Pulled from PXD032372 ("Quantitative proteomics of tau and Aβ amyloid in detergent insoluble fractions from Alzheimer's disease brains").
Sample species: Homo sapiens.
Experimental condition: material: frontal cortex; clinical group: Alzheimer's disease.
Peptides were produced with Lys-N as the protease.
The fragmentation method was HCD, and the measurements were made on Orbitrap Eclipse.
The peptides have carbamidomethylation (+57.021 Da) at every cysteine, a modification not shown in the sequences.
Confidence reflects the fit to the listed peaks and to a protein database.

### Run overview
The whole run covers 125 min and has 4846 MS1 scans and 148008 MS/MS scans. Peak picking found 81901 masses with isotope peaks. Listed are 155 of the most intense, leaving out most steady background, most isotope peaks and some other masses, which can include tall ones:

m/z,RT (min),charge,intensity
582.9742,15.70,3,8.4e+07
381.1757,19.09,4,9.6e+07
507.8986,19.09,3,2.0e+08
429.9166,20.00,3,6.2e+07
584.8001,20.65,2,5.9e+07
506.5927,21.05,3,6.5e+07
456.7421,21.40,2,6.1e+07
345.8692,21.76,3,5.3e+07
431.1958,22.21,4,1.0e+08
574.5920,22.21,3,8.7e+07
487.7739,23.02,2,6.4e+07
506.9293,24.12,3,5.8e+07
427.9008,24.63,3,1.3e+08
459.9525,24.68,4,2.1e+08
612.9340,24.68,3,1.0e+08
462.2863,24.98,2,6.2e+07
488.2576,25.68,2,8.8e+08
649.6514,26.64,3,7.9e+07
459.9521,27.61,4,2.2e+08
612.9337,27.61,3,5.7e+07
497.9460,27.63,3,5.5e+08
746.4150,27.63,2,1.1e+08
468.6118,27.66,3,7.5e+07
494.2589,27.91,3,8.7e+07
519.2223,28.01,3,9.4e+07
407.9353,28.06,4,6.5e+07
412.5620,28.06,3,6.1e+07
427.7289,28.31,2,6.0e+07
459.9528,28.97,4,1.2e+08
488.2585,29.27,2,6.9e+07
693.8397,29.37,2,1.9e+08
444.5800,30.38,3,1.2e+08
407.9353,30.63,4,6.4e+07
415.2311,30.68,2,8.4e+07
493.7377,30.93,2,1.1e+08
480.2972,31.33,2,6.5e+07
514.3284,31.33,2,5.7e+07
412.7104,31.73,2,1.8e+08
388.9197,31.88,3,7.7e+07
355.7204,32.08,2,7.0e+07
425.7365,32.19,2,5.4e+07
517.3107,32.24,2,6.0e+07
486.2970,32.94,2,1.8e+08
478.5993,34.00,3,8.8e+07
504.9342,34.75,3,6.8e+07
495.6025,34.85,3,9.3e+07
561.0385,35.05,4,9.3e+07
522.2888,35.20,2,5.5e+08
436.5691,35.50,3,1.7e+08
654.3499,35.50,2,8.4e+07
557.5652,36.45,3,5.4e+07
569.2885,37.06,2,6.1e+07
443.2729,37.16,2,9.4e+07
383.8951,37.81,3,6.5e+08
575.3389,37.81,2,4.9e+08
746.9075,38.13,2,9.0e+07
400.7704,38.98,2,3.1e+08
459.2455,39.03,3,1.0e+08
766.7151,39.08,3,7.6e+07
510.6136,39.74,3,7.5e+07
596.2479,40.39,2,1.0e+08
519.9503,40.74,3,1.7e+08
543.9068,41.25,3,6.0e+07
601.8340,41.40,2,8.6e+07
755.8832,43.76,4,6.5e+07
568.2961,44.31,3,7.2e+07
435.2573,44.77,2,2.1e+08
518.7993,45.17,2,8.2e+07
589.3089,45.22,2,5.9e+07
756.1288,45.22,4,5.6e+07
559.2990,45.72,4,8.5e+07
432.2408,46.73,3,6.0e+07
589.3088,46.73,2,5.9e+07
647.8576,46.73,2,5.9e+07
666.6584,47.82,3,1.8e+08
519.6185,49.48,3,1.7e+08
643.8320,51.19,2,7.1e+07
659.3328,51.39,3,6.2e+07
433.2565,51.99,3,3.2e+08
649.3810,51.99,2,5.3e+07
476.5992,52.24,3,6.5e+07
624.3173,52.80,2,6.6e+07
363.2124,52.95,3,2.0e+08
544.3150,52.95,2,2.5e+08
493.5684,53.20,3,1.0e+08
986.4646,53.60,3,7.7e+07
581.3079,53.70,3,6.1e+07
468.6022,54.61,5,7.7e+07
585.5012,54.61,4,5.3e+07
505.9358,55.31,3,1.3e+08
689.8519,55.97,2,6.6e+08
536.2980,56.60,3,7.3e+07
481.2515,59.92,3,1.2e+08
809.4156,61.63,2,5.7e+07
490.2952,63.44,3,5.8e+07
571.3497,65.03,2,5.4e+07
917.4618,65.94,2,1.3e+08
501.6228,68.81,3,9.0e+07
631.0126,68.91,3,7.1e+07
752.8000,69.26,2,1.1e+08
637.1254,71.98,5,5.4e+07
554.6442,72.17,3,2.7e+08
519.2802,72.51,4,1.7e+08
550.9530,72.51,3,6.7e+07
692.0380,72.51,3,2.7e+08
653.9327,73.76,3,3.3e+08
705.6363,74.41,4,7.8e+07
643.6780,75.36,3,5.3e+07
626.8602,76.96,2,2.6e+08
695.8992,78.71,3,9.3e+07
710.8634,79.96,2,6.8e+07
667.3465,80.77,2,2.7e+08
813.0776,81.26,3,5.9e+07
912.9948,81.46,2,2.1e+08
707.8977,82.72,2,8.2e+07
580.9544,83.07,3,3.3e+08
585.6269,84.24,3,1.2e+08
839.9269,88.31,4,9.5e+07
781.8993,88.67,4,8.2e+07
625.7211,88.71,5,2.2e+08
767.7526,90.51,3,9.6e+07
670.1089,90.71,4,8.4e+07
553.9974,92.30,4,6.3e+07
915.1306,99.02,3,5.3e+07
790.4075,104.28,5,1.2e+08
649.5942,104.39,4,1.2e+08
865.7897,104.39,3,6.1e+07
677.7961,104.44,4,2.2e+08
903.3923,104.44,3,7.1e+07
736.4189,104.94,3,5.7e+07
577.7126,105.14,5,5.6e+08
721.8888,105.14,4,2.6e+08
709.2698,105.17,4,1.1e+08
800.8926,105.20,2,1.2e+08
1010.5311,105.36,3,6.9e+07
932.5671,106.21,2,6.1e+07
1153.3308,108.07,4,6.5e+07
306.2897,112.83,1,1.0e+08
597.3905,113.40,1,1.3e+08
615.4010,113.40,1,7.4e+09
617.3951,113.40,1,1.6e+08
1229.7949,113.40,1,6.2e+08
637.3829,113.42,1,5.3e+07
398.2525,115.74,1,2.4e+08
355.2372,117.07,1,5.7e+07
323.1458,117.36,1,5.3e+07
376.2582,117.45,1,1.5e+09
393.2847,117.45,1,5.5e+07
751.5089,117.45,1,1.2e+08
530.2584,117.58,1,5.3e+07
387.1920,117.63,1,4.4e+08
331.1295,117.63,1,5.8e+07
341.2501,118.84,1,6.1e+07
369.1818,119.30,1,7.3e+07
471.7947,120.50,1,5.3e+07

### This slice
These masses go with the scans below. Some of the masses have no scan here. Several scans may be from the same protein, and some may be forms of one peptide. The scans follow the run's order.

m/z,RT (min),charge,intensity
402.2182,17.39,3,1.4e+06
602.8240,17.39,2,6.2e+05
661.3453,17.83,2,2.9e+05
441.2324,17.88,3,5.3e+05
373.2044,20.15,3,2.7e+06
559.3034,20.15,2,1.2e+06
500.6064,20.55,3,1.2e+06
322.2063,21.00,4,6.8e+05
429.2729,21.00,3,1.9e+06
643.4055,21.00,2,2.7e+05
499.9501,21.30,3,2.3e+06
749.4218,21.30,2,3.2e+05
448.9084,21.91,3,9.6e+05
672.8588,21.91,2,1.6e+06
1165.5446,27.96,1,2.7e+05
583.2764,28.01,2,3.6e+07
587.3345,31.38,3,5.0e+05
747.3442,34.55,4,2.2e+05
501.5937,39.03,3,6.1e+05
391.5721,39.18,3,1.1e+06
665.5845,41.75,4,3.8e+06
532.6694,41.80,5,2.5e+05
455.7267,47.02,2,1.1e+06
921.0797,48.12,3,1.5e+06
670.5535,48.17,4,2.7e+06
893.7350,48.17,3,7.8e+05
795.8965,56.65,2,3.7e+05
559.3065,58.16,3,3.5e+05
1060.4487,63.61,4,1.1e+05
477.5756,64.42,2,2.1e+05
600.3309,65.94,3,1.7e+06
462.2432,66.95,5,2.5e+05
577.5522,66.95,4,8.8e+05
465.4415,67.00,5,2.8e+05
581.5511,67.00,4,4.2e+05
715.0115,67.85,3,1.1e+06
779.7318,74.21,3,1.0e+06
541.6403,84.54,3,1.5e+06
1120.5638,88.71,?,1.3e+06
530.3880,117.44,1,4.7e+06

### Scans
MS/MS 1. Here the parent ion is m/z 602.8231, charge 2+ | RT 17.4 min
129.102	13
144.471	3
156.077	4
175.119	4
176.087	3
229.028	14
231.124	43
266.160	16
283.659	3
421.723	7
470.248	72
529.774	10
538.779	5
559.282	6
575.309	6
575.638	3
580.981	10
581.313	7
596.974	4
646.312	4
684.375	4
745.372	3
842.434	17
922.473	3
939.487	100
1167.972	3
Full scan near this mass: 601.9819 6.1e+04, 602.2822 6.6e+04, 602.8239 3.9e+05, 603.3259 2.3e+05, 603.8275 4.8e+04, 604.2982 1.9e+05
Peak labels:
* 559.282 = y5
* 646.312 = y6
* 842.434 = y8
* 421.723 = y8²⁺
* 939.487 = y9
* 470.248 = y9²⁺
* 538.779 = y10²⁺
* 266.160 = b2
* 529.774 = y10-H2O²⁺
Proposed sequence: KHPPVSPGRTE (secure)

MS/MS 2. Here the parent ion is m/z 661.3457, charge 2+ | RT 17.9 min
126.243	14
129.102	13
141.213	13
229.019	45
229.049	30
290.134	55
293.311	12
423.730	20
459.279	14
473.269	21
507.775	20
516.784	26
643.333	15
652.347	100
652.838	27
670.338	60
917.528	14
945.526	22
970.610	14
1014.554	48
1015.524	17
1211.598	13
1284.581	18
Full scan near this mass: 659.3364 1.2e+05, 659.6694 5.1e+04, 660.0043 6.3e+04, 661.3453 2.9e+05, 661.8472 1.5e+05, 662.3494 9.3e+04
Peak labels:
* 290.134 = y3
* 670.338 = y7
* 652.347 = b5
* 423.730 = b7²⁺
* 945.526 = b8
* 473.269 = b8²⁺
* 516.784 = b9²⁺
* 1014.554 = b9-H2O
* 1015.524 = b9-NH3
* 507.775 = b9-H2O²⁺
* 917.528 = a8
* 652.838 = precursor-NH3²⁺
Proposed sequence: KTERHPPVSPSS (probable)

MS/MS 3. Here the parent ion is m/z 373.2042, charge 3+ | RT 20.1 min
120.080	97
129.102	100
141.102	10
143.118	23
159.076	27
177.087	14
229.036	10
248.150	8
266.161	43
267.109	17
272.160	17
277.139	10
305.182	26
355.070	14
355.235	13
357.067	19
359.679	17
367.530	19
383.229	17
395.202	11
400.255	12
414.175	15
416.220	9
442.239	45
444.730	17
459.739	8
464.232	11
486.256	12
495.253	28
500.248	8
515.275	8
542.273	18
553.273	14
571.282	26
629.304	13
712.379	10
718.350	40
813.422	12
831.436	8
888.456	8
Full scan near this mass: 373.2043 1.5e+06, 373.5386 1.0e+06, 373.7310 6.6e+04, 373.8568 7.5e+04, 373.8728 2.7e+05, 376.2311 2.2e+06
Peak labels:
* 177.087 = y2
* 305.182 = y3
* 442.239 = y4
* 571.282 = y5
* 718.350 = y6
* 359.679 = y6²⁺
* 831.436 = y7
* 416.220 = y7²⁺
* 888.456 = y8
* 444.730 = y8²⁺
* 495.253 = y9²⁺
* 400.255 = b4
* 813.422 = b7
* 159.076 = y2-H2O
* 553.273 = y5-H2O
* 277.139 = y5-H2O²⁺
* 383.229 = b4-NH3
* 367.530 = precursor-NH3³⁺
* 266.161 = int. HK
* 267.109 = int. EH
* 272.160 = int. TGL
* 395.202 = int. EHK
* 414.175 = int. FEH
* 542.273 = int. FEHK
* 120.080 = imm(F)
Proposed sequence: KTGLFEHKSA (secure)

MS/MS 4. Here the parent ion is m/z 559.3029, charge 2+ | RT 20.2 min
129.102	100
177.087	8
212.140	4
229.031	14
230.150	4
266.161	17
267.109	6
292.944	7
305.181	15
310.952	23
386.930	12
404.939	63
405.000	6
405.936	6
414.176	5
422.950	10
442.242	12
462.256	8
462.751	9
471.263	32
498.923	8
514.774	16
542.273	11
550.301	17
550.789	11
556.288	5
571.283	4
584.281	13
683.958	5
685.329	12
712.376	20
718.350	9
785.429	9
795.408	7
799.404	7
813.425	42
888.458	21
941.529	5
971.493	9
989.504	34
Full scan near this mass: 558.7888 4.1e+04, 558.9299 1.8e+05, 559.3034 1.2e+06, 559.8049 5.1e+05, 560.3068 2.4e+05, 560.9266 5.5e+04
The same neutral mass as scan 3, in a different charge state and at about the same time. Recurring here: scan 3's b7, y2, y3, y4, y5, y6 and y8.
Peak labels:
* 177.087 = y2
* 305.181 = y3
* 442.242 = y4
* 571.283 = y5
* 718.350 = y6
* 888.458 = y8
* 989.504 = y9
* 230.150 = b2
* 813.425 = b7
* 941.529 = b8
* 471.263 = b8²⁺
* 514.774 = b9²⁺
* 971.493 = y9-H2O
* 212.140 = b2-H2O
* 795.408 = b7-H2O
* 462.256 = b8-H2O²⁺
* 462.751 = b8-NH3²⁺
* 785.429 = a7
* 550.301 = precursor-H2O²⁺
* 550.789 = precursor-NH3²⁺
* 266.161 = int. HK
* 267.109 = int. EH
* 414.176 = int. FEH
* 542.273 = int. FEHK
Proposed sequence: KTGLFEHKSA (secure)

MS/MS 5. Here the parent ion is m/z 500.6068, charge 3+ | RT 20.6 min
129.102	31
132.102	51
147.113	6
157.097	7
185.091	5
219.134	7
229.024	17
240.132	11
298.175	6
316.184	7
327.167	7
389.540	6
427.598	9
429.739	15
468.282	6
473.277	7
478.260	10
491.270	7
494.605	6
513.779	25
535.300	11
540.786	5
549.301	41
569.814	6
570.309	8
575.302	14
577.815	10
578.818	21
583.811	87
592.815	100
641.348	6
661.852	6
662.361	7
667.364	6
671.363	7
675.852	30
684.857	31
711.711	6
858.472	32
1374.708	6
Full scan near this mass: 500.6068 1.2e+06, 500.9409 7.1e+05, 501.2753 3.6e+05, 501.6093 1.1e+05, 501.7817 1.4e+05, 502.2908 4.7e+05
Peak labels:
* 132.102 = y1
* 219.134 = y2
* 316.184 = y3
* 858.472 = b7
* 429.739 = b7²⁺
* 478.260 = b8²⁺
* 513.779 = b9²⁺
* 549.301 = b10²⁺
* 592.815 = b11²⁺
* 641.348 = b12²⁺
* 684.857 = b13²⁺
* 298.175 = y3-H2O
* 157.097 = b3-H2O²⁺
* 540.786 = b10-NH3²⁺
* 583.811 = b11-H2O²⁺
* 675.852 = b13-H2O²⁺
* 494.605 = precursor-H2O³⁺
* 185.091 = int. SP
* 240.132 = int. PAA
* 327.167 = int. PAAS
Proposed sequence: KTTHRPHPAASPSL (secure)

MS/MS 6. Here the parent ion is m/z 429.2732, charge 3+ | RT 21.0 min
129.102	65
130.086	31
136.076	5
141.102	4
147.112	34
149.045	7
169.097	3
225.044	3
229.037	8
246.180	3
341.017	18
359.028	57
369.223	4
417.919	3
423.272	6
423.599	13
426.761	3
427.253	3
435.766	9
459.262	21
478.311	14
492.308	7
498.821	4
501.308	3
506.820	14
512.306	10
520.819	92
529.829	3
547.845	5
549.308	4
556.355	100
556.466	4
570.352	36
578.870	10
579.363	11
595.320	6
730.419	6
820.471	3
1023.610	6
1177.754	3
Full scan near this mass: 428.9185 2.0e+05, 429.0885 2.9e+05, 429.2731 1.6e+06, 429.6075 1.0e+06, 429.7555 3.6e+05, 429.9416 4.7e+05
Peak labels:
* 147.112 = y1
* 246.180 = y2
* 501.308 = y10²⁺
* 579.363 = y11²⁺
* 435.766 = b8²⁺
* 492.308 = b9²⁺
* 520.819 = b10²⁺
* 570.352 = b11²⁺
* 129.102 = y1-H2O
* 130.086 = y1-NH3
* 426.761 = b8-H2O²⁺
* 427.253 = b8-NH3²⁺
* 1023.610 = b10-NH3
* 512.306 = b10-NH3²⁺
* 423.599 = precursor-NH3³⁺
Proposed sequence: KRGVRVSSIGVK (secure)

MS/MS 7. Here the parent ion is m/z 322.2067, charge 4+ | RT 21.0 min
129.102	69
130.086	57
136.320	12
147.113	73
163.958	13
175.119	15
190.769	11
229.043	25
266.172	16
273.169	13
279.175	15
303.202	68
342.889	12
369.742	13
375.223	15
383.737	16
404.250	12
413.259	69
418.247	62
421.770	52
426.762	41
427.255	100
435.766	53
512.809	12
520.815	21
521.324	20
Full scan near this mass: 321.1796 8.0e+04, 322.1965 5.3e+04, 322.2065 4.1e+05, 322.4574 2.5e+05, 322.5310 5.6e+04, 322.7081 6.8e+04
Same neutral mass as scan 6, in a different charge state and at about the same time. Shared peaks include that scan's b8²⁺, b10²⁺ and y1.
Peak labels:
* 147.113 = y1
* 303.202 = y3
* 435.766 = b8²⁺
* 520.815 = b10²⁺
* 129.102 = y1-H2O
* 130.086 = y1-NH3
* 383.737 = b7-NH3²⁺
* 426.762 = b8-H2O²⁺
* 427.255 = b8-NH3²⁺
Proposed sequence: KRGVRVSSIGVK (probable)

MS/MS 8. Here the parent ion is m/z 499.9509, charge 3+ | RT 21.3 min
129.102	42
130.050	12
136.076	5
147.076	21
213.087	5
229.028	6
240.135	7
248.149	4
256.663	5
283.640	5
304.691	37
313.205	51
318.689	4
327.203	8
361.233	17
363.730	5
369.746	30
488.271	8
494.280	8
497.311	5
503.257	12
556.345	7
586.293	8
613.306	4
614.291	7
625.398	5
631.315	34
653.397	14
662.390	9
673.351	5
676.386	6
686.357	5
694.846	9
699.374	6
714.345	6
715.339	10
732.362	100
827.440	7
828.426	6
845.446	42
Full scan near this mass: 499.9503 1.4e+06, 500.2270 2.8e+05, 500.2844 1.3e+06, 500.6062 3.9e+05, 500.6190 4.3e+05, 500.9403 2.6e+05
Peak labels:
* 147.076 = y1
* 503.257 = y4
* 631.315 = y5
* 732.362 = y6
* 845.446 = y7
* 653.397 = b6
* 327.203 = b6²⁺
* 676.386 = b12²⁺
* 130.050 = y1-NH3
* 613.306 = y5-H2O
* 614.291 = y5-NH3
* 714.345 = y6-H2O
* 715.339 = y6-NH3
* 827.440 = y7-H2O
* 828.426 = y7-NH3
* 240.135 = b2-H2O
* 318.689 = b6-NH3²⁺
* 625.398 = a6
Proposed sequence: KEKGPILTQREAQ (probable)

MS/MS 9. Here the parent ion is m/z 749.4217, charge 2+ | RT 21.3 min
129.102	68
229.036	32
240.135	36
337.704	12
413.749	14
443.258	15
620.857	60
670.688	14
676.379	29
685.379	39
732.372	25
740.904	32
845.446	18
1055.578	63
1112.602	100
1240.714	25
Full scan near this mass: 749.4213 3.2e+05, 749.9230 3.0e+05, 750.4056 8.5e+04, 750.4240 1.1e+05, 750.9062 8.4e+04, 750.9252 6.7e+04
The same neutral mass as scan 8, at another charge and at about the same time. Shared peaks include that scan's b12²⁺, y6 and y7.
Peak labels:
* 732.372 = y6
* 845.446 = y7
* 1055.578 = y9
* 1112.602 = y10
* 1240.714 = y11
* 620.857 = y11²⁺
* 685.379 = y12²⁺
* 443.258 = b4
* 676.379 = b12²⁺
* 240.135 = b2-H2O
* 740.904 = precursor-NH3²⁺
Proposed sequence: KEKGPILTQREAQ (secure)

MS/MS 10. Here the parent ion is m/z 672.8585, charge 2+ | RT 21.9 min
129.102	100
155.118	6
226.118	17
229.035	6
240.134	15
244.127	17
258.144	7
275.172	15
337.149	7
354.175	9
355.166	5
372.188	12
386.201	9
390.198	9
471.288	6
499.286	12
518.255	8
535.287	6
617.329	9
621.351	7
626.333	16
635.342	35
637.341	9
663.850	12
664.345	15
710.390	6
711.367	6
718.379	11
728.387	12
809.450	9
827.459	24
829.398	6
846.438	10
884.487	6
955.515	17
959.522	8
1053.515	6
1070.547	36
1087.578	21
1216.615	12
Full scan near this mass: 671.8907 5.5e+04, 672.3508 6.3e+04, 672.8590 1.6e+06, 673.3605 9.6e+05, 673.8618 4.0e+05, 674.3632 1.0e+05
Peak labels:
* 275.172 = y3
* 390.198 = y4
* 518.255 = y5
* 617.329 = y6
* 718.379 = y7
* 846.438 = y8
* 959.522 = y9
* 1087.578 = y10
* 1216.615 = y11
* 258.144 = b2
* 386.201 = b3
* 499.286 = b4
* 728.387 = b6
* 827.459 = b7
* 955.515 = b8
* 1070.547 = b9
* 635.342 = b11²⁺
* 372.188 = y4-H2O
* 829.398 = y8-NH3
* 535.287 = y10-H2O²⁺
* 240.134 = b2-H2O
* 710.390 = b6-H2O
* 711.367 = b6-NH3
* 809.450 = b7-H2O
* 1053.515 = b9-NH3
* 626.333 = b11-H2O²⁺
* 471.288 = a4
* 663.850 = precursor-H2O²⁺
* 664.345 = precursor-NH3²⁺
* 244.127 = int. DK
Proposed sequence: KEQLQTVQDKAG (secure)

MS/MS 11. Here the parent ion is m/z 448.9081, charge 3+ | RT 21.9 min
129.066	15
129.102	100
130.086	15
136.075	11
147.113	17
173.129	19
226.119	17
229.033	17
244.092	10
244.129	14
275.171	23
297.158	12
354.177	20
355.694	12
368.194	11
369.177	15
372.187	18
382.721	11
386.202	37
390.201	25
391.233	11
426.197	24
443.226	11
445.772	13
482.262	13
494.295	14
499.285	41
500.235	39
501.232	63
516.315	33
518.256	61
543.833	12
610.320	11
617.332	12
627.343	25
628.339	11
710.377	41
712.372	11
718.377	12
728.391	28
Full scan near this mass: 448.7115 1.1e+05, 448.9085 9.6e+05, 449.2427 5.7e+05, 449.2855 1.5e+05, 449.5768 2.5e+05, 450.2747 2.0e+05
The same neutral mass as scan 10, in a different charge state and at about the same time. Shared peaks include that scan's b3, b4, b6, y3, y4, y5, y6 and y7.
Peak labels:
* 275.171 = y3
* 390.201 = y4
* 518.256 = y5
* 617.332 = y6
* 718.377 = y7
* 386.202 = b3
* 499.285 = b4
* 627.343 = b5
* 728.391 = b6
* 129.066 = y2-H2O
* 372.187 = y4-H2O
* 501.232 = y5-NH3
* 368.194 = b3-H2O
* 369.177 = b3-NH3
* 482.262 = b4-NH3
* 610.320 = b5-NH3
* 710.377 = b6-H2O
* 355.694 = b6-H2O²⁺
* 443.226 = precursor-NH3³⁺
* 244.092 = int. QD
* 244.129 = int. DK
Proposed sequence: KEQLQTVQDKAG (secure)

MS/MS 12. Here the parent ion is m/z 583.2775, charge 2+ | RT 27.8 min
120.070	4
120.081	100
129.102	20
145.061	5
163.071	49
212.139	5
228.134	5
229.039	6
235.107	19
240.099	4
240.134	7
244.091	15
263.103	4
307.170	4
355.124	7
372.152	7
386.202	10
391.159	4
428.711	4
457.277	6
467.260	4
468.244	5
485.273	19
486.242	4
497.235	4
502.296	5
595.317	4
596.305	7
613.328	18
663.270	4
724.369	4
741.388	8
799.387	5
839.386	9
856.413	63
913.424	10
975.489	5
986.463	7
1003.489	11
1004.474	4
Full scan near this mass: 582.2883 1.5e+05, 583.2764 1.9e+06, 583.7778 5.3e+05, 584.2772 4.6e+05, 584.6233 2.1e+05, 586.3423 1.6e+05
Peak labels:
* 163.071 = y2
* 386.202 = b3
* 485.273 = b4
* 613.328 = b5
* 307.170 = b5²⁺
* 741.388 = b6
* 856.413 = b7
* 428.711 = b7²⁺
* 1003.489 = b8
* 145.061 = y2-H2O
* 663.270 = y6-H2O
* 240.134 = b2-H2O
* 467.260 = b4-H2O
* 468.244 = b4-NH3
* 595.317 = b5-H2O
* 596.305 = b5-NH3
* 724.369 = b6-NH3
* 839.386 = b7-NH3
* 986.463 = b8-NH3
* 457.277 = a4
* 975.489 = a8
* 228.134 = int. QV
* 235.107 = int. FS
* 244.091 = int. QD
* 263.103 = int. DF
* 372.152 = int. QQD
* 391.159 = int. QDF
* 120.081 = imm(F)
Proposed sequence: KEQVQQDFSG (secure)

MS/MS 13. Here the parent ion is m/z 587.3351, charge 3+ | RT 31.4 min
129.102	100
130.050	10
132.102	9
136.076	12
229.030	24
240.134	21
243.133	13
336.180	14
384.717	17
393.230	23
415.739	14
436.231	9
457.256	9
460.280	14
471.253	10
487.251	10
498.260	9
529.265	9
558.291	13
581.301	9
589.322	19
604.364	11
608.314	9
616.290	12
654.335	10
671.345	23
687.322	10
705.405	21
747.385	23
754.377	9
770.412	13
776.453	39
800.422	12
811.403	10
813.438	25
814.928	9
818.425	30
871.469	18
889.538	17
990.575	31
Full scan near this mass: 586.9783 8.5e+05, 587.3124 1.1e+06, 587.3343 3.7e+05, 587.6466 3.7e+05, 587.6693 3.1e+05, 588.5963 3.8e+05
Peak labels:
* 604.364 = y5
* 705.405 = y6
* 776.453 = y7
* 889.538 = y8
* 990.575 = y9
* 671.345 = b6
* 336.180 = b6²⁺
* 770.412 = b7
* 871.469 = b8
* 436.231 = b8²⁺
* 129.102 = y1-H2O
* 240.134 = b2-NH3
Proposed sequence: KQAQNTVTLATSIKEK (probable)

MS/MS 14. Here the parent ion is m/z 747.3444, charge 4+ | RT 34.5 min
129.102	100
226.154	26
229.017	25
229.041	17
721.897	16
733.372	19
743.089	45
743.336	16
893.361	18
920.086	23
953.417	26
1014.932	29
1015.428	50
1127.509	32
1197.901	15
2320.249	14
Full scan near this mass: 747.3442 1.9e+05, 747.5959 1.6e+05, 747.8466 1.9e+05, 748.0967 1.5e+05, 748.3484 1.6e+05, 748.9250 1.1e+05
Peak labels:
* 893.361 = y8
* 1014.932 = y18²⁺
* 1127.509 = y20²⁺
* 953.417 = y26³⁺
* 733.372 = b7
* 129.102 = y1-H2O
* 743.089 = precursor-NH3⁴⁺
* 743.336 = precursor-NH3⁴⁺+i
* 1015.428 = y18²⁺+i
Proposed sequence: KTTDVSTPKPAVIHECAEEDDSENGEK (uncertain)

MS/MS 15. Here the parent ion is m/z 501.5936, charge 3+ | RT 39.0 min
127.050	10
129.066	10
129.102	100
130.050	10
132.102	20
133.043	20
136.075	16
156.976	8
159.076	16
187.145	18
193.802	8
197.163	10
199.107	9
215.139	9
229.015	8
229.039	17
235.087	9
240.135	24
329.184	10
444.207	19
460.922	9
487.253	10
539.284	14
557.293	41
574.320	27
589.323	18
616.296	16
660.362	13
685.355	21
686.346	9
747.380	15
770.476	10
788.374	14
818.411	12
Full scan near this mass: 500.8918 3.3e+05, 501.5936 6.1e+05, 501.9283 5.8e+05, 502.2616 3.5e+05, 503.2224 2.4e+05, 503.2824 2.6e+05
Peak labels:
* 132.102 = y1
* 589.323 = y5
* 660.362 = y6
* 747.380 = y7
* 818.411 = y8
* 444.207 = b4
* 557.293 = b5
* 685.355 = b6
* 686.346 = b13²⁺
* 240.135 = b2-H2O
* 539.284 = b5-H2O
* 329.184 = int. AEK
Proposed sequence: KEEGLQASAEKAEL (secure)

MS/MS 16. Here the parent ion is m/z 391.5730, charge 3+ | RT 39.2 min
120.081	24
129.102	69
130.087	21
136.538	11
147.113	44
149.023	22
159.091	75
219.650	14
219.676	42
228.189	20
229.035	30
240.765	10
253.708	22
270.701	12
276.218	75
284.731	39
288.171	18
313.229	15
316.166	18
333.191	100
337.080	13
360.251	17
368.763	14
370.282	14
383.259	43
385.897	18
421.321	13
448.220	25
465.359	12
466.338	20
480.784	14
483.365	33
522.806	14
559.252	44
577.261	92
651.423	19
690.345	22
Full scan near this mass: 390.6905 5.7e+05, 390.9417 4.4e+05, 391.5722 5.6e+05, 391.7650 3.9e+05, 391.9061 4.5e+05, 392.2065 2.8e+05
Peak labels:
* 147.113 = y1
* 333.191 = y2
* 448.220 = y3
* 577.261 = y4
* 690.345 = y5
* 522.806 = y8²⁺
* 129.102 = b2²⁺
* 370.282 = b3
* 483.365 = b4
* 130.087 = y1-NH3
* 316.166 = y2-NH3
* 559.252 = y4-H2O
* 465.359 = b4-H2O
* 466.338 = b4-NH3
* 385.897 = precursor-NH3³⁺
* 159.091 = imm(W)
Proposed sequence: KKILIEDWK (secure)

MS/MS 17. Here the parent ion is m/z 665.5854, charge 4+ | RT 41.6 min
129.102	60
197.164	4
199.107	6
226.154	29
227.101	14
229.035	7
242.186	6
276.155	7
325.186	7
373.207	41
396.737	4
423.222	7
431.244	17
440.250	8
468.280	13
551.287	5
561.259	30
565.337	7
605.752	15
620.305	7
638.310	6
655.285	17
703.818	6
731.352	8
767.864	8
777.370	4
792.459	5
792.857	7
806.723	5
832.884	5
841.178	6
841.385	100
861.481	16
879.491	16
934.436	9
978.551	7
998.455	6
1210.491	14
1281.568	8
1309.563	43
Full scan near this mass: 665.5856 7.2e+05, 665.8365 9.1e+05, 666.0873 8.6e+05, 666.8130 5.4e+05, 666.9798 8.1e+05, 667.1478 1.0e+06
Peak labels:
* 276.155 = y2
* 373.207 = y3
* 792.857 = y13²⁺
* 841.385 = y14²⁺
* 561.259 = y14³⁺
* 934.436 = y16²⁺
* 998.455 = y17²⁺
* 731.352 = y19³⁺
* 806.723 = y21³⁺
* 242.186 = b2
* 468.280 = b4
* 565.337 = b5
* 792.459 = b7
* 396.737 = b7²⁺
* 879.491 = b8
* 440.250 = b8²⁺
* 978.551 = b9
* 861.481 = b8-H2O
* 431.244 = b8-H2O²⁺
* 199.107 = int. PE-CO
* 226.154 = int. PK
* 227.101 = int. PE
* 325.186 = int. PVQ
* 423.222 = int. PEPV
* 638.310 = int. PEPVQS
Proposed sequence: KIPEPVQSVPEEESHRESEVPKE (probable)

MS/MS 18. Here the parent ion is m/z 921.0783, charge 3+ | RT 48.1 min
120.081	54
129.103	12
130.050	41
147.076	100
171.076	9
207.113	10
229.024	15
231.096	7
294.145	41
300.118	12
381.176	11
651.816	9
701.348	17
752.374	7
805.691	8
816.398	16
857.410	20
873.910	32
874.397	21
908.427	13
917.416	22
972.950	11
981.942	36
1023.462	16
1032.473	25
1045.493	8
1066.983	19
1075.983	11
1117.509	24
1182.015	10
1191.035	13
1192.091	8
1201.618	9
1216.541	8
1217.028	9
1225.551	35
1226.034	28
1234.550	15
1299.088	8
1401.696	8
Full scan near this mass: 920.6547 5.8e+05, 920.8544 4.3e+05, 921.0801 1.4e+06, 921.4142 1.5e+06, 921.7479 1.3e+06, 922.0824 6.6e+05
Peak labels:
* 147.076 = y1
* 294.145 = y2
* 381.176 = y3
* 917.416 = b9
* 651.816 = b13²⁺
* 1401.696 = b14
* 701.348 = b14²⁺
* 816.398 = b16²⁺
* 873.910 = b17²⁺
* 981.942 = b19²⁺
* 1032.473 = b20²⁺
* 1075.983 = b21²⁺
* 1191.035 = b23²⁺
* 1234.550 = b24²⁺
* 130.050 = y1-NH3
* 908.427 = b18-H2O²⁺
* 972.950 = b19-H2O²⁺
* 1023.462 = b20-H2O²⁺
* 1066.983 = b21-H2O²⁺
* 1117.509 = b22-H2O²⁺
* 1182.015 = b23-H2O²⁺
* 1225.551 = b24-H2O²⁺
* 1226.034 = b24-NH3²⁺
* 1299.088 = b25-H2O²⁺
* 231.096 = int. TE
* 120.081 = imm(F)
Proposed sequence: KDITGGSEERGATVTEDSETSTESFQ (probable)

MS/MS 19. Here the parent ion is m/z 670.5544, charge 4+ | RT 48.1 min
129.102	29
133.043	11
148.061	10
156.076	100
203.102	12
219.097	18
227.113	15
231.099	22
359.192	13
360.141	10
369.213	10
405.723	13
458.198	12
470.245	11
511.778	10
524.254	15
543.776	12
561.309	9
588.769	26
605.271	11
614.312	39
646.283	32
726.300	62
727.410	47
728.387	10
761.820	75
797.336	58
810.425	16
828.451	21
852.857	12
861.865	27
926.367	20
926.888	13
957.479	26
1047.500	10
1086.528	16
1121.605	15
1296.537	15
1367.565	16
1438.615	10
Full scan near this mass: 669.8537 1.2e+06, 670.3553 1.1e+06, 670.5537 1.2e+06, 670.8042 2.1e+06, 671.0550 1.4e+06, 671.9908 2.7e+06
Peak labels:
* 156.076 = y1
* 227.113 = y2
* 458.198 = y5
* 605.271 = y6
* 1047.500 = y10
* 524.254 = y10²⁺
* 588.769 = y11²⁺
* 646.283 = y12²⁺
* 726.300 = y13²⁺
* 761.820 = y14²⁺
* 797.336 = y15²⁺
* 861.865 = y16²⁺
* 926.367 = y17²⁺
* 359.192 = b3
* 614.312 = b6
* 727.410 = b7
* 828.451 = b8
* 957.479 = b9
* 1086.528 = b10
* 543.776 = b10²⁺
* 852.857 = y16-H2O²⁺
* 810.425 = b8-H2O
* 405.723 = b8-H2O²⁺
* 470.245 = b9-H2O²⁺
* 203.102 = int. ET-CO
* 231.099 = int. ET
* 360.141 = int. TEE
* 369.213 = int. PTGL
* 133.043 = imm(C(cam))
Proposed sequence: KETPTGLTEEAACDEGQRTFGSSAH (secure)

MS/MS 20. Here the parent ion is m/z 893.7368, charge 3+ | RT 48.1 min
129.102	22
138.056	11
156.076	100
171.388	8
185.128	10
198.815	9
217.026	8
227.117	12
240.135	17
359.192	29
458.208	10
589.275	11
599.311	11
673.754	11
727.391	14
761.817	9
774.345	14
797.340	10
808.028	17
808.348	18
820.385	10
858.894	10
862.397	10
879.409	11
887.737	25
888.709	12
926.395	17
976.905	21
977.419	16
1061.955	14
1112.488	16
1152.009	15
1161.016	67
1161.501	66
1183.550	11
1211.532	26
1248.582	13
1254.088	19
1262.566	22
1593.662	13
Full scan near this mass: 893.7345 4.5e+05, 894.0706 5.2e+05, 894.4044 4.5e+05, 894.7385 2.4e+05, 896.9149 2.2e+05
Same neutral mass as scan 19, in a different charge state and at about the same time. The peaks in common include that scan's b3, y1, y2, y5, y14²⁺ and y15²⁺.
Peak labels:
* 156.076 = y1
* 227.117 = y2
* 458.208 = y5
* 761.817 = y14²⁺
* 1593.662 = y15
* 797.340 = y15²⁺
* 926.395 = y17²⁺
* 976.905 = y18²⁺
* 1061.955 = y20²⁺
* 1112.488 = y21²⁺
* 1161.016 = y22²⁺
* 774.345 = y22³⁺
* 1211.532 = y23²⁺
* 808.028 = y23³⁺
* 359.192 = b3
* 727.391 = b7
* 1183.550 = b22²⁺
* 1262.566 = b24²⁺
* 1152.009 = y22-H2O²⁺
* 240.135 = b2-H2O
* 808.348 = b15-NH3²⁺
* 887.737 = precursor-H2O³⁺
Proposed sequence: KETPTGLTEEAACDEGQRTFGSSAH (secure)

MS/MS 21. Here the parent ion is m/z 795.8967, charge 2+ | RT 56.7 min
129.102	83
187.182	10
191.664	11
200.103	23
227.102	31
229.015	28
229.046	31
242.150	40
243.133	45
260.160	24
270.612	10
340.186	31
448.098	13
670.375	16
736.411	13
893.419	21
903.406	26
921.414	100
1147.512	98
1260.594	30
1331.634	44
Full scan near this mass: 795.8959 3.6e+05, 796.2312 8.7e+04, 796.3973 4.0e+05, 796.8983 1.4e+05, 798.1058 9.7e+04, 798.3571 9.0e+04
Peak labels:
* 260.160 = y2
* 670.375 = y6
* 921.414 = b9
* 1147.512 = b11
* 1260.594 = b12
* 1331.634 = b13
* 242.150 = y2-H2O
* 243.133 = y2-NH3
* 903.406 = b9-H2O
* 893.419 = a9
* 200.103 = int. AQ
* 227.102 = int. EP
* 340.186 = int. PEL
Proposed sequence: KVSSSSESEPELAQL (probable)

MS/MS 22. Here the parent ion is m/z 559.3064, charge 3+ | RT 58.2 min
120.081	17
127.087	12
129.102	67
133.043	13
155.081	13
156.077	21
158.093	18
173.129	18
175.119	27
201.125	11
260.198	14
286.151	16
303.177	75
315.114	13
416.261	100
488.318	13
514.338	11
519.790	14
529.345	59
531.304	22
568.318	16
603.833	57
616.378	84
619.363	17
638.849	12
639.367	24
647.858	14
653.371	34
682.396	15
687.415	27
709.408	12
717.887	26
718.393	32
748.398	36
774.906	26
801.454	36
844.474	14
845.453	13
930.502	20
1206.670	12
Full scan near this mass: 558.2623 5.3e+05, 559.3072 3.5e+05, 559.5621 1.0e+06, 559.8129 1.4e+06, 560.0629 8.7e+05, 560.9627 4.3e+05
Peak labels:
* 488.318 = y4
* 619.363 = y5
* 748.398 = y6
* 129.102 = b2²⁺
* 201.125 = y2-H2O
Proposed sequence: KKSLEDQVEMLRTV (probable)
Likely interfering peptide: KKGTVLCGPPPAVENASLIGAR (4+, m/z 559.56): y1 175.119, y3 303.177, y4 416.261, b5 514.338, y5 529.345, y6 616.378, y7 687.415, y8 801.454, b8 844.474, y9 930.502, b12 1206.670

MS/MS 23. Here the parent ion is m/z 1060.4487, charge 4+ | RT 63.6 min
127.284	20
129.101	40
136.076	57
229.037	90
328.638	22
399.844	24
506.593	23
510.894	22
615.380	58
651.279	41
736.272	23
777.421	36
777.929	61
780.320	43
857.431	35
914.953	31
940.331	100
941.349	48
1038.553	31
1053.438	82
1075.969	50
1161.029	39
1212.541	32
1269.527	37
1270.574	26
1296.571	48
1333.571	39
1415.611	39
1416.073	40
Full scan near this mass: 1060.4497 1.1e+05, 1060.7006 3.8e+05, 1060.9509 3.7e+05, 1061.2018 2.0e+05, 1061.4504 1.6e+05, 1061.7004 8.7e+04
Peak labels:
* 651.279 = y5
* 780.320 = y6
* 940.331 = y7
* 1053.438 = y8
* 1296.571 = y11
* 615.380 = b5
* 777.421 = b14²⁺
* 857.431 = b15²⁺
* 914.953 = b16²⁺
* 1161.029 = b20²⁺
* 1333.571 = b23²⁺
* 136.076 = imm(Y)
* 777.929 = b14²⁺+i
Proposed sequence: KPLYIPSNRVNDGVCDCCDGTDEYNSGVICENTCKE (probable)

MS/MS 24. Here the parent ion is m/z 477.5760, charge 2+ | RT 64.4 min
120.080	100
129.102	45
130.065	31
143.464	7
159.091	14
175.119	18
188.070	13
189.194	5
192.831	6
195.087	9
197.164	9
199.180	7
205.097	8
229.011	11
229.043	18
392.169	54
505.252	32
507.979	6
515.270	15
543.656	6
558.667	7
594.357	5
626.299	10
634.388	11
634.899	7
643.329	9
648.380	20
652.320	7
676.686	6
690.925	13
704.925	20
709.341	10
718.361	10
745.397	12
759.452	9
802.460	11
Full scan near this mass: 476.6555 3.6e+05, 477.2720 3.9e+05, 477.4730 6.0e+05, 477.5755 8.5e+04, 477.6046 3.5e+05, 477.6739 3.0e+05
Peak labels: no ion series assigned
Proposed sequence: unknown

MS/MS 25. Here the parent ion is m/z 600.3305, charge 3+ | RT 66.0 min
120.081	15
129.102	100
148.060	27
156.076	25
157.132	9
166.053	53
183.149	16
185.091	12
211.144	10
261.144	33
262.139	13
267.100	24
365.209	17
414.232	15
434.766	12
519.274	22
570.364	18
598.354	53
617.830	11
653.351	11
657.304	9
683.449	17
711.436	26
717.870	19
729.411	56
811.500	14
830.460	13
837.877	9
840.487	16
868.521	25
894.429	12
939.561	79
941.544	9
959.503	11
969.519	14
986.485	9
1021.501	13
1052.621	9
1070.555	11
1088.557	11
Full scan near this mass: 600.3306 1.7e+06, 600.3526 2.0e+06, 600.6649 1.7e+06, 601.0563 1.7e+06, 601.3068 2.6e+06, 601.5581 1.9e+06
Peak labels:
* 262.139 = y2
* 519.274 = y5
* 729.411 = y7
* 365.209 = y7²⁺
* 830.460 = y8
* 959.503 = y9
* 1088.557 = y10
* 598.354 = b6
* 711.436 = b7
* 840.487 = b8
* 969.519 = b9
* 1070.555 = b10
Proposed sequence: KATSPLIEETPIGSIKD (probable)

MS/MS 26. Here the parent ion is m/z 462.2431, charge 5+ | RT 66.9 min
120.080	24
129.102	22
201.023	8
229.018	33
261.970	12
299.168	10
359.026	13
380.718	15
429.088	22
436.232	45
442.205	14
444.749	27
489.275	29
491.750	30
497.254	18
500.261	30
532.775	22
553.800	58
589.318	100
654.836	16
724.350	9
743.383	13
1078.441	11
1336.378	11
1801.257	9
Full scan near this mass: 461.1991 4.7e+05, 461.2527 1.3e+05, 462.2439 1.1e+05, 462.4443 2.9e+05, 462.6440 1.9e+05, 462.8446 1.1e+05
Peak labels:
* 489.275 = y8²⁺
* 553.800 = y9²⁺
* 589.318 = y10²⁺
* 654.836 = y11²⁺
* 436.232 = b7²⁺
* 500.261 = b8²⁺
* 491.750 = b8-NH3²⁺
* 120.080 = imm(F)
Proposed sequence: KERESLQQMAEVTREGFRL (probable)

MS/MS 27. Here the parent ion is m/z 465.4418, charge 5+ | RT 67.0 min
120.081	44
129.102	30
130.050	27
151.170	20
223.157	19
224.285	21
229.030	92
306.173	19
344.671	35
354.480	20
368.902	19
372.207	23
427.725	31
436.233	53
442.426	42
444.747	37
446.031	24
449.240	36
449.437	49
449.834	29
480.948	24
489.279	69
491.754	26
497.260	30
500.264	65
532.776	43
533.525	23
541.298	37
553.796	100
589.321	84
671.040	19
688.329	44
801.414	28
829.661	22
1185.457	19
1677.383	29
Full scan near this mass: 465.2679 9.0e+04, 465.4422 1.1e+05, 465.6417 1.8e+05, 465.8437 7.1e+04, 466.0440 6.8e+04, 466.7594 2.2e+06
Relative to scan 26, the neutral mass is about 15.99 Da heavier. Shared peaks include scan 26's b7²⁺, b8²⁺, y8²⁺, y9²⁺ and y10²⁺.
Peak labels:
* 489.279 = y8²⁺
* 553.796 = y9²⁺
* 589.321 = y10²⁺
* 372.207 = b6²⁺
* 436.233 = b7²⁺
* 500.264 = b8²⁺
* 427.725 = b7-NH3²⁺
* 491.754 = b8-NH3²⁺
* 120.081 = imm(F)
Proposed sequence: KERESLQQM[+15.9949]AEVTREGFRL (probable)

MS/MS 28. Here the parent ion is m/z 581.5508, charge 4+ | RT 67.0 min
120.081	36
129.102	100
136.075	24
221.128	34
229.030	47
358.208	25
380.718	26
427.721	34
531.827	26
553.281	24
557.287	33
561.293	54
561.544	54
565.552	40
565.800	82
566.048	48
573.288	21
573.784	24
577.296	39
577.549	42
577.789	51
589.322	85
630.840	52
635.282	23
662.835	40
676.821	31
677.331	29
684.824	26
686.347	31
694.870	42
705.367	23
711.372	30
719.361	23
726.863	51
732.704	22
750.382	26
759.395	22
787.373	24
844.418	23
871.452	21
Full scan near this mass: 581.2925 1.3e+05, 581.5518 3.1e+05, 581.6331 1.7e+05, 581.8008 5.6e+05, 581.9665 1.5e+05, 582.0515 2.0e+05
Peak labels:
* 589.322 = y10²⁺
* 662.835 = y11²⁺
* 726.863 = y12²⁺
* 871.452 = b7
* 573.784 = b9²⁺
* 630.840 = y11-CH4SO²⁺
* 694.870 = y12-CH4SO²⁺
* 427.721 = b7-NH3²⁺
* 565.552 = precursor-CH4SO⁴⁺
* 577.296 = precursor-NH3⁴⁺
* 120.081 = imm(F)
* 565.800 = precursor-CH4SO⁴⁺+i
* 566.048 = precursor-CH4SO⁴⁺+2i
* 577.549 = precursor-NH3⁴⁺+i
Proposed sequence: KERESLQQM[+15.9949]AEVTREGFRL (uncertain)

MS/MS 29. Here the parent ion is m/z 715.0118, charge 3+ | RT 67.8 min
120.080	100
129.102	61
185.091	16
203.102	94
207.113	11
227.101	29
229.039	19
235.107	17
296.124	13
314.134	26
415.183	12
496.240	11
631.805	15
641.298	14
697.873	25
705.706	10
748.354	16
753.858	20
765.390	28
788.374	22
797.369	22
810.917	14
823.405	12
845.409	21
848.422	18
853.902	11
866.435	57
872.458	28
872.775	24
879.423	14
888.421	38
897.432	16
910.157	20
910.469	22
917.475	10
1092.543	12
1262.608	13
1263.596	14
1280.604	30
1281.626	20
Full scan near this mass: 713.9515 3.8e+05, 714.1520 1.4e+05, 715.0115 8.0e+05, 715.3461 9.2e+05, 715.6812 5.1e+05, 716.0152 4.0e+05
Peak labels:
* 203.102 = y2
* 765.390 = b7
* 866.435 = b8
* 1092.543 = b10
* 1280.604 = b12
* 753.858 = b14²⁺
* 797.369 = b15²⁺
* 853.902 = b16²⁺
* 897.432 = b17²⁺
* 185.091 = y2-H2O
* 845.409 = y8-H2O
* 748.354 = b7-NH3
* 848.422 = b8-H2O
* 1262.608 = b12-H2O
* 1263.596 = b12-NH3
* 631.805 = b12-H2O²⁺
* 788.374 = b15-H2O²⁺
* 888.421 = b17-H2O²⁺
* 207.113 = int. SF-CO
* 227.101 = int. PE
* 235.107 = int. SF
* 296.124 = int. SPE-H2O
* 314.134 = int. SPE
* 415.183 = int. PETS
* 120.080 = imm(F)
Proposed sequence: KHEGLAETPETSPESLSFSP (probable)

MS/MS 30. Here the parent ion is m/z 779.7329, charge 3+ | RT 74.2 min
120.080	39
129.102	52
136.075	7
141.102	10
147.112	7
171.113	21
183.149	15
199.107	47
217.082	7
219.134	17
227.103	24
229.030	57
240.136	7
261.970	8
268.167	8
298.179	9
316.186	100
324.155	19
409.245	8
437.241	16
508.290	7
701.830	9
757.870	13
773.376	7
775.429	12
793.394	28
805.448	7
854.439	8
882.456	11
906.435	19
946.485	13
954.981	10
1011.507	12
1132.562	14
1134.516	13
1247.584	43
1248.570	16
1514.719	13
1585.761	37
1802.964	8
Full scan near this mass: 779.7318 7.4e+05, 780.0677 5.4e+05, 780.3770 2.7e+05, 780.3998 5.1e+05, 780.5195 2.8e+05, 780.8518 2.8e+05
Peak labels:
* 219.134 = y2
* 316.186 = y3
* 129.102 = b2²⁺
* 946.485 = b9
* 1132.562 = b11
* 1247.584 = b12
* 1514.719 = b15
* 757.870 = b15²⁺
* 1585.761 = b16
* 793.394 = b16²⁺
* 906.435 = b18²⁺
* 954.981 = b19²⁺
* 1011.507 = b20²⁺
* 298.179 = y3-H2O
* 805.448 = y8-H2O
* 171.113 = int. LG
* 199.107 = int. PT
* 217.082 = int. SE
* 227.103 = int. PE
* 268.167 = int. PGL
* 324.155 = int. PEP
* 409.245 = int. PLPT
* 437.241 = int. PEPL
Proposed sequence: KKGSSEESLGEDPGLAPEPLPTV (probable)

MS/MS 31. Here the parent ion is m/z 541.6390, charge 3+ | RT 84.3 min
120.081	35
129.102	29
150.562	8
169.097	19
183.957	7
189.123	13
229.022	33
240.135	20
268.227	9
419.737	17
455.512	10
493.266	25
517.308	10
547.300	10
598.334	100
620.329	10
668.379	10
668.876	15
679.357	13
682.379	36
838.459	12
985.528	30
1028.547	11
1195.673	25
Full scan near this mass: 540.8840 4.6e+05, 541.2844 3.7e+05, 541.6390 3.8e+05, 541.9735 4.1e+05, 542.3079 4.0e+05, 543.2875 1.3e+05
Peak labels:
* 189.123 = y2
* 517.308 = b5
* 838.459 = b8
* 419.737 = b8²⁺
* 985.528 = b9
* 493.266 = b9²⁺
* 1195.673 = b11
* 598.334 = b11²⁺
* 682.379 = b13²⁺
* 240.135 = b3-NH3
* 120.081 = b3-H2O²⁺
* 169.097 = int. PA
* 679.357 = int. PSHFPL
Proposed sequence: KAGIFPSHFPLPAAVA (probable)

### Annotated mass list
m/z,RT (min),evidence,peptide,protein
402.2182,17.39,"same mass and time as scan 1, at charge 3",KHPPVSPGRTE,ANK2
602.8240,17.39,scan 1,KHPPVSPGRTE,ANK2
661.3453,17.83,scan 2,KTERHPPVSPSS,ANK2
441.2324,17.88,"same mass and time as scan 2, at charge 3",KTERHPPVSPSS,ANK2
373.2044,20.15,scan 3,KTGLFEHKSA,ANK2
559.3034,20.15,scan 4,KTGLFEHKSA,ANK2
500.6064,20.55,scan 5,KTTHRPHPAASPSL,ANK2
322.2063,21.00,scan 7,KRGVRVSSIGVK,ANK2
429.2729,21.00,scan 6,KRGVRVSSIGVK,ANK2
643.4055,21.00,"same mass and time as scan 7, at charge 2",KRGVRVSSIGVK,ANK2
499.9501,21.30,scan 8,KEKGPILTQREAQ,ANK2
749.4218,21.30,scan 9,KEKGPILTQREAQ,ANK2
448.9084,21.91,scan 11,KEQLQTVQDKAG,ANK2
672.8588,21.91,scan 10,KEQLQTVQDKAG,ANK2
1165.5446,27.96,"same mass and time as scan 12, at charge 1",KEQVQQDFSG,ANK2
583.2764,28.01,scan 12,KEQVQQDFSG,ANK2
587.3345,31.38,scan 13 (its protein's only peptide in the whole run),KQAQNTVTLATSIKEK,CLYBL (rests on one peptide)
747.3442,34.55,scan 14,KTTDVSTPKPAVIHECAEEDDSENGEK (uncertain),"ANK2, if the peptide is right"
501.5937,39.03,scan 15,KEEGLQASAEKAEL,ANK2
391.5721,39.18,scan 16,KKILIEDWK,PRKCSH
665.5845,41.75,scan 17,KIPEPVQSVPEEESHRESEVPKE,ANK2
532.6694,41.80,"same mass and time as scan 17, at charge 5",KIPEPVQSVPEEESHRESEVPKE,ANK2
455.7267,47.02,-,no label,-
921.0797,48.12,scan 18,KDITGGSEERGATVTEDSETSTESFQ,ANK2
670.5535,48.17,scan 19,KETPTGLTEEAACDEGQRTFGSSAH,ANK2
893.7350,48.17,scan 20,KETPTGLTEEAACDEGQRTFGSSAH,ANK2
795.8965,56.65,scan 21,KVSSSSESEPELAQL,ANK2
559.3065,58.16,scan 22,KKSLEDQVEMLRTV,PRKCSH
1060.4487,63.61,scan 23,KPLYIPSNRVNDGVCDCCDGTDEYNSGVICENTCKE,PRKCSH
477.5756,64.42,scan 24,no label,-
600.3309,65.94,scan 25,KATSPLIEETPIGSIKD,ANK2
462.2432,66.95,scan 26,KERESLQQMAEVTREGFRL,PRKCSH
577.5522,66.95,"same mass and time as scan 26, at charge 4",KERESLQQMAEVTREGFRL,PRKCSH
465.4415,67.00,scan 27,KERESLQQM[+15.9949]AEVTREGFRL,PRKCSH
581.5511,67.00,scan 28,KERESLQQM[+15.9949]AEVTREGFRL (uncertain),"PRKCSH, if the peptide is right"
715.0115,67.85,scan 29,KHEGLAETPETSPESLSFSP,ANK2
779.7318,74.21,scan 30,KKGSSEESLGEDPGLAPEPLPTV,ANK2
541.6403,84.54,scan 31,KAGIFPSHFPLPAAVA,ANK2
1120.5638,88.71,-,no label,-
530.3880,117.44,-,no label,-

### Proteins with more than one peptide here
- Scans 1, 2, 3, 4, 5, 6, 7, 8, 9, 10, 11, 12, 15, 17, 18, 19, 20, 21, 25, 29, 30 and 31: 17 peptides of Ankyrin-2 (ANK2, Q01484). These scans cover residues 1652-1663, 1715-1768, 1800-1813, 1838-1849, 1924-1934, 2007-2016, 2031-2043, 2065-2076, 2091-2113, 2232-2251, 2283-2308, 2337-2361, 2479-2494, 2659-2673 and 3746-3755 of its 3957 residues. Scan 14 may belong here too.
- Scans 16, 22, 23, 26 and 27: 4 peptides of Glucosidase 2 subunit beta (PRKCSH, P14314). These scans cover residues 83-118, 122-149 and 166-179 of its 528 residues. Scan 28 may belong here too.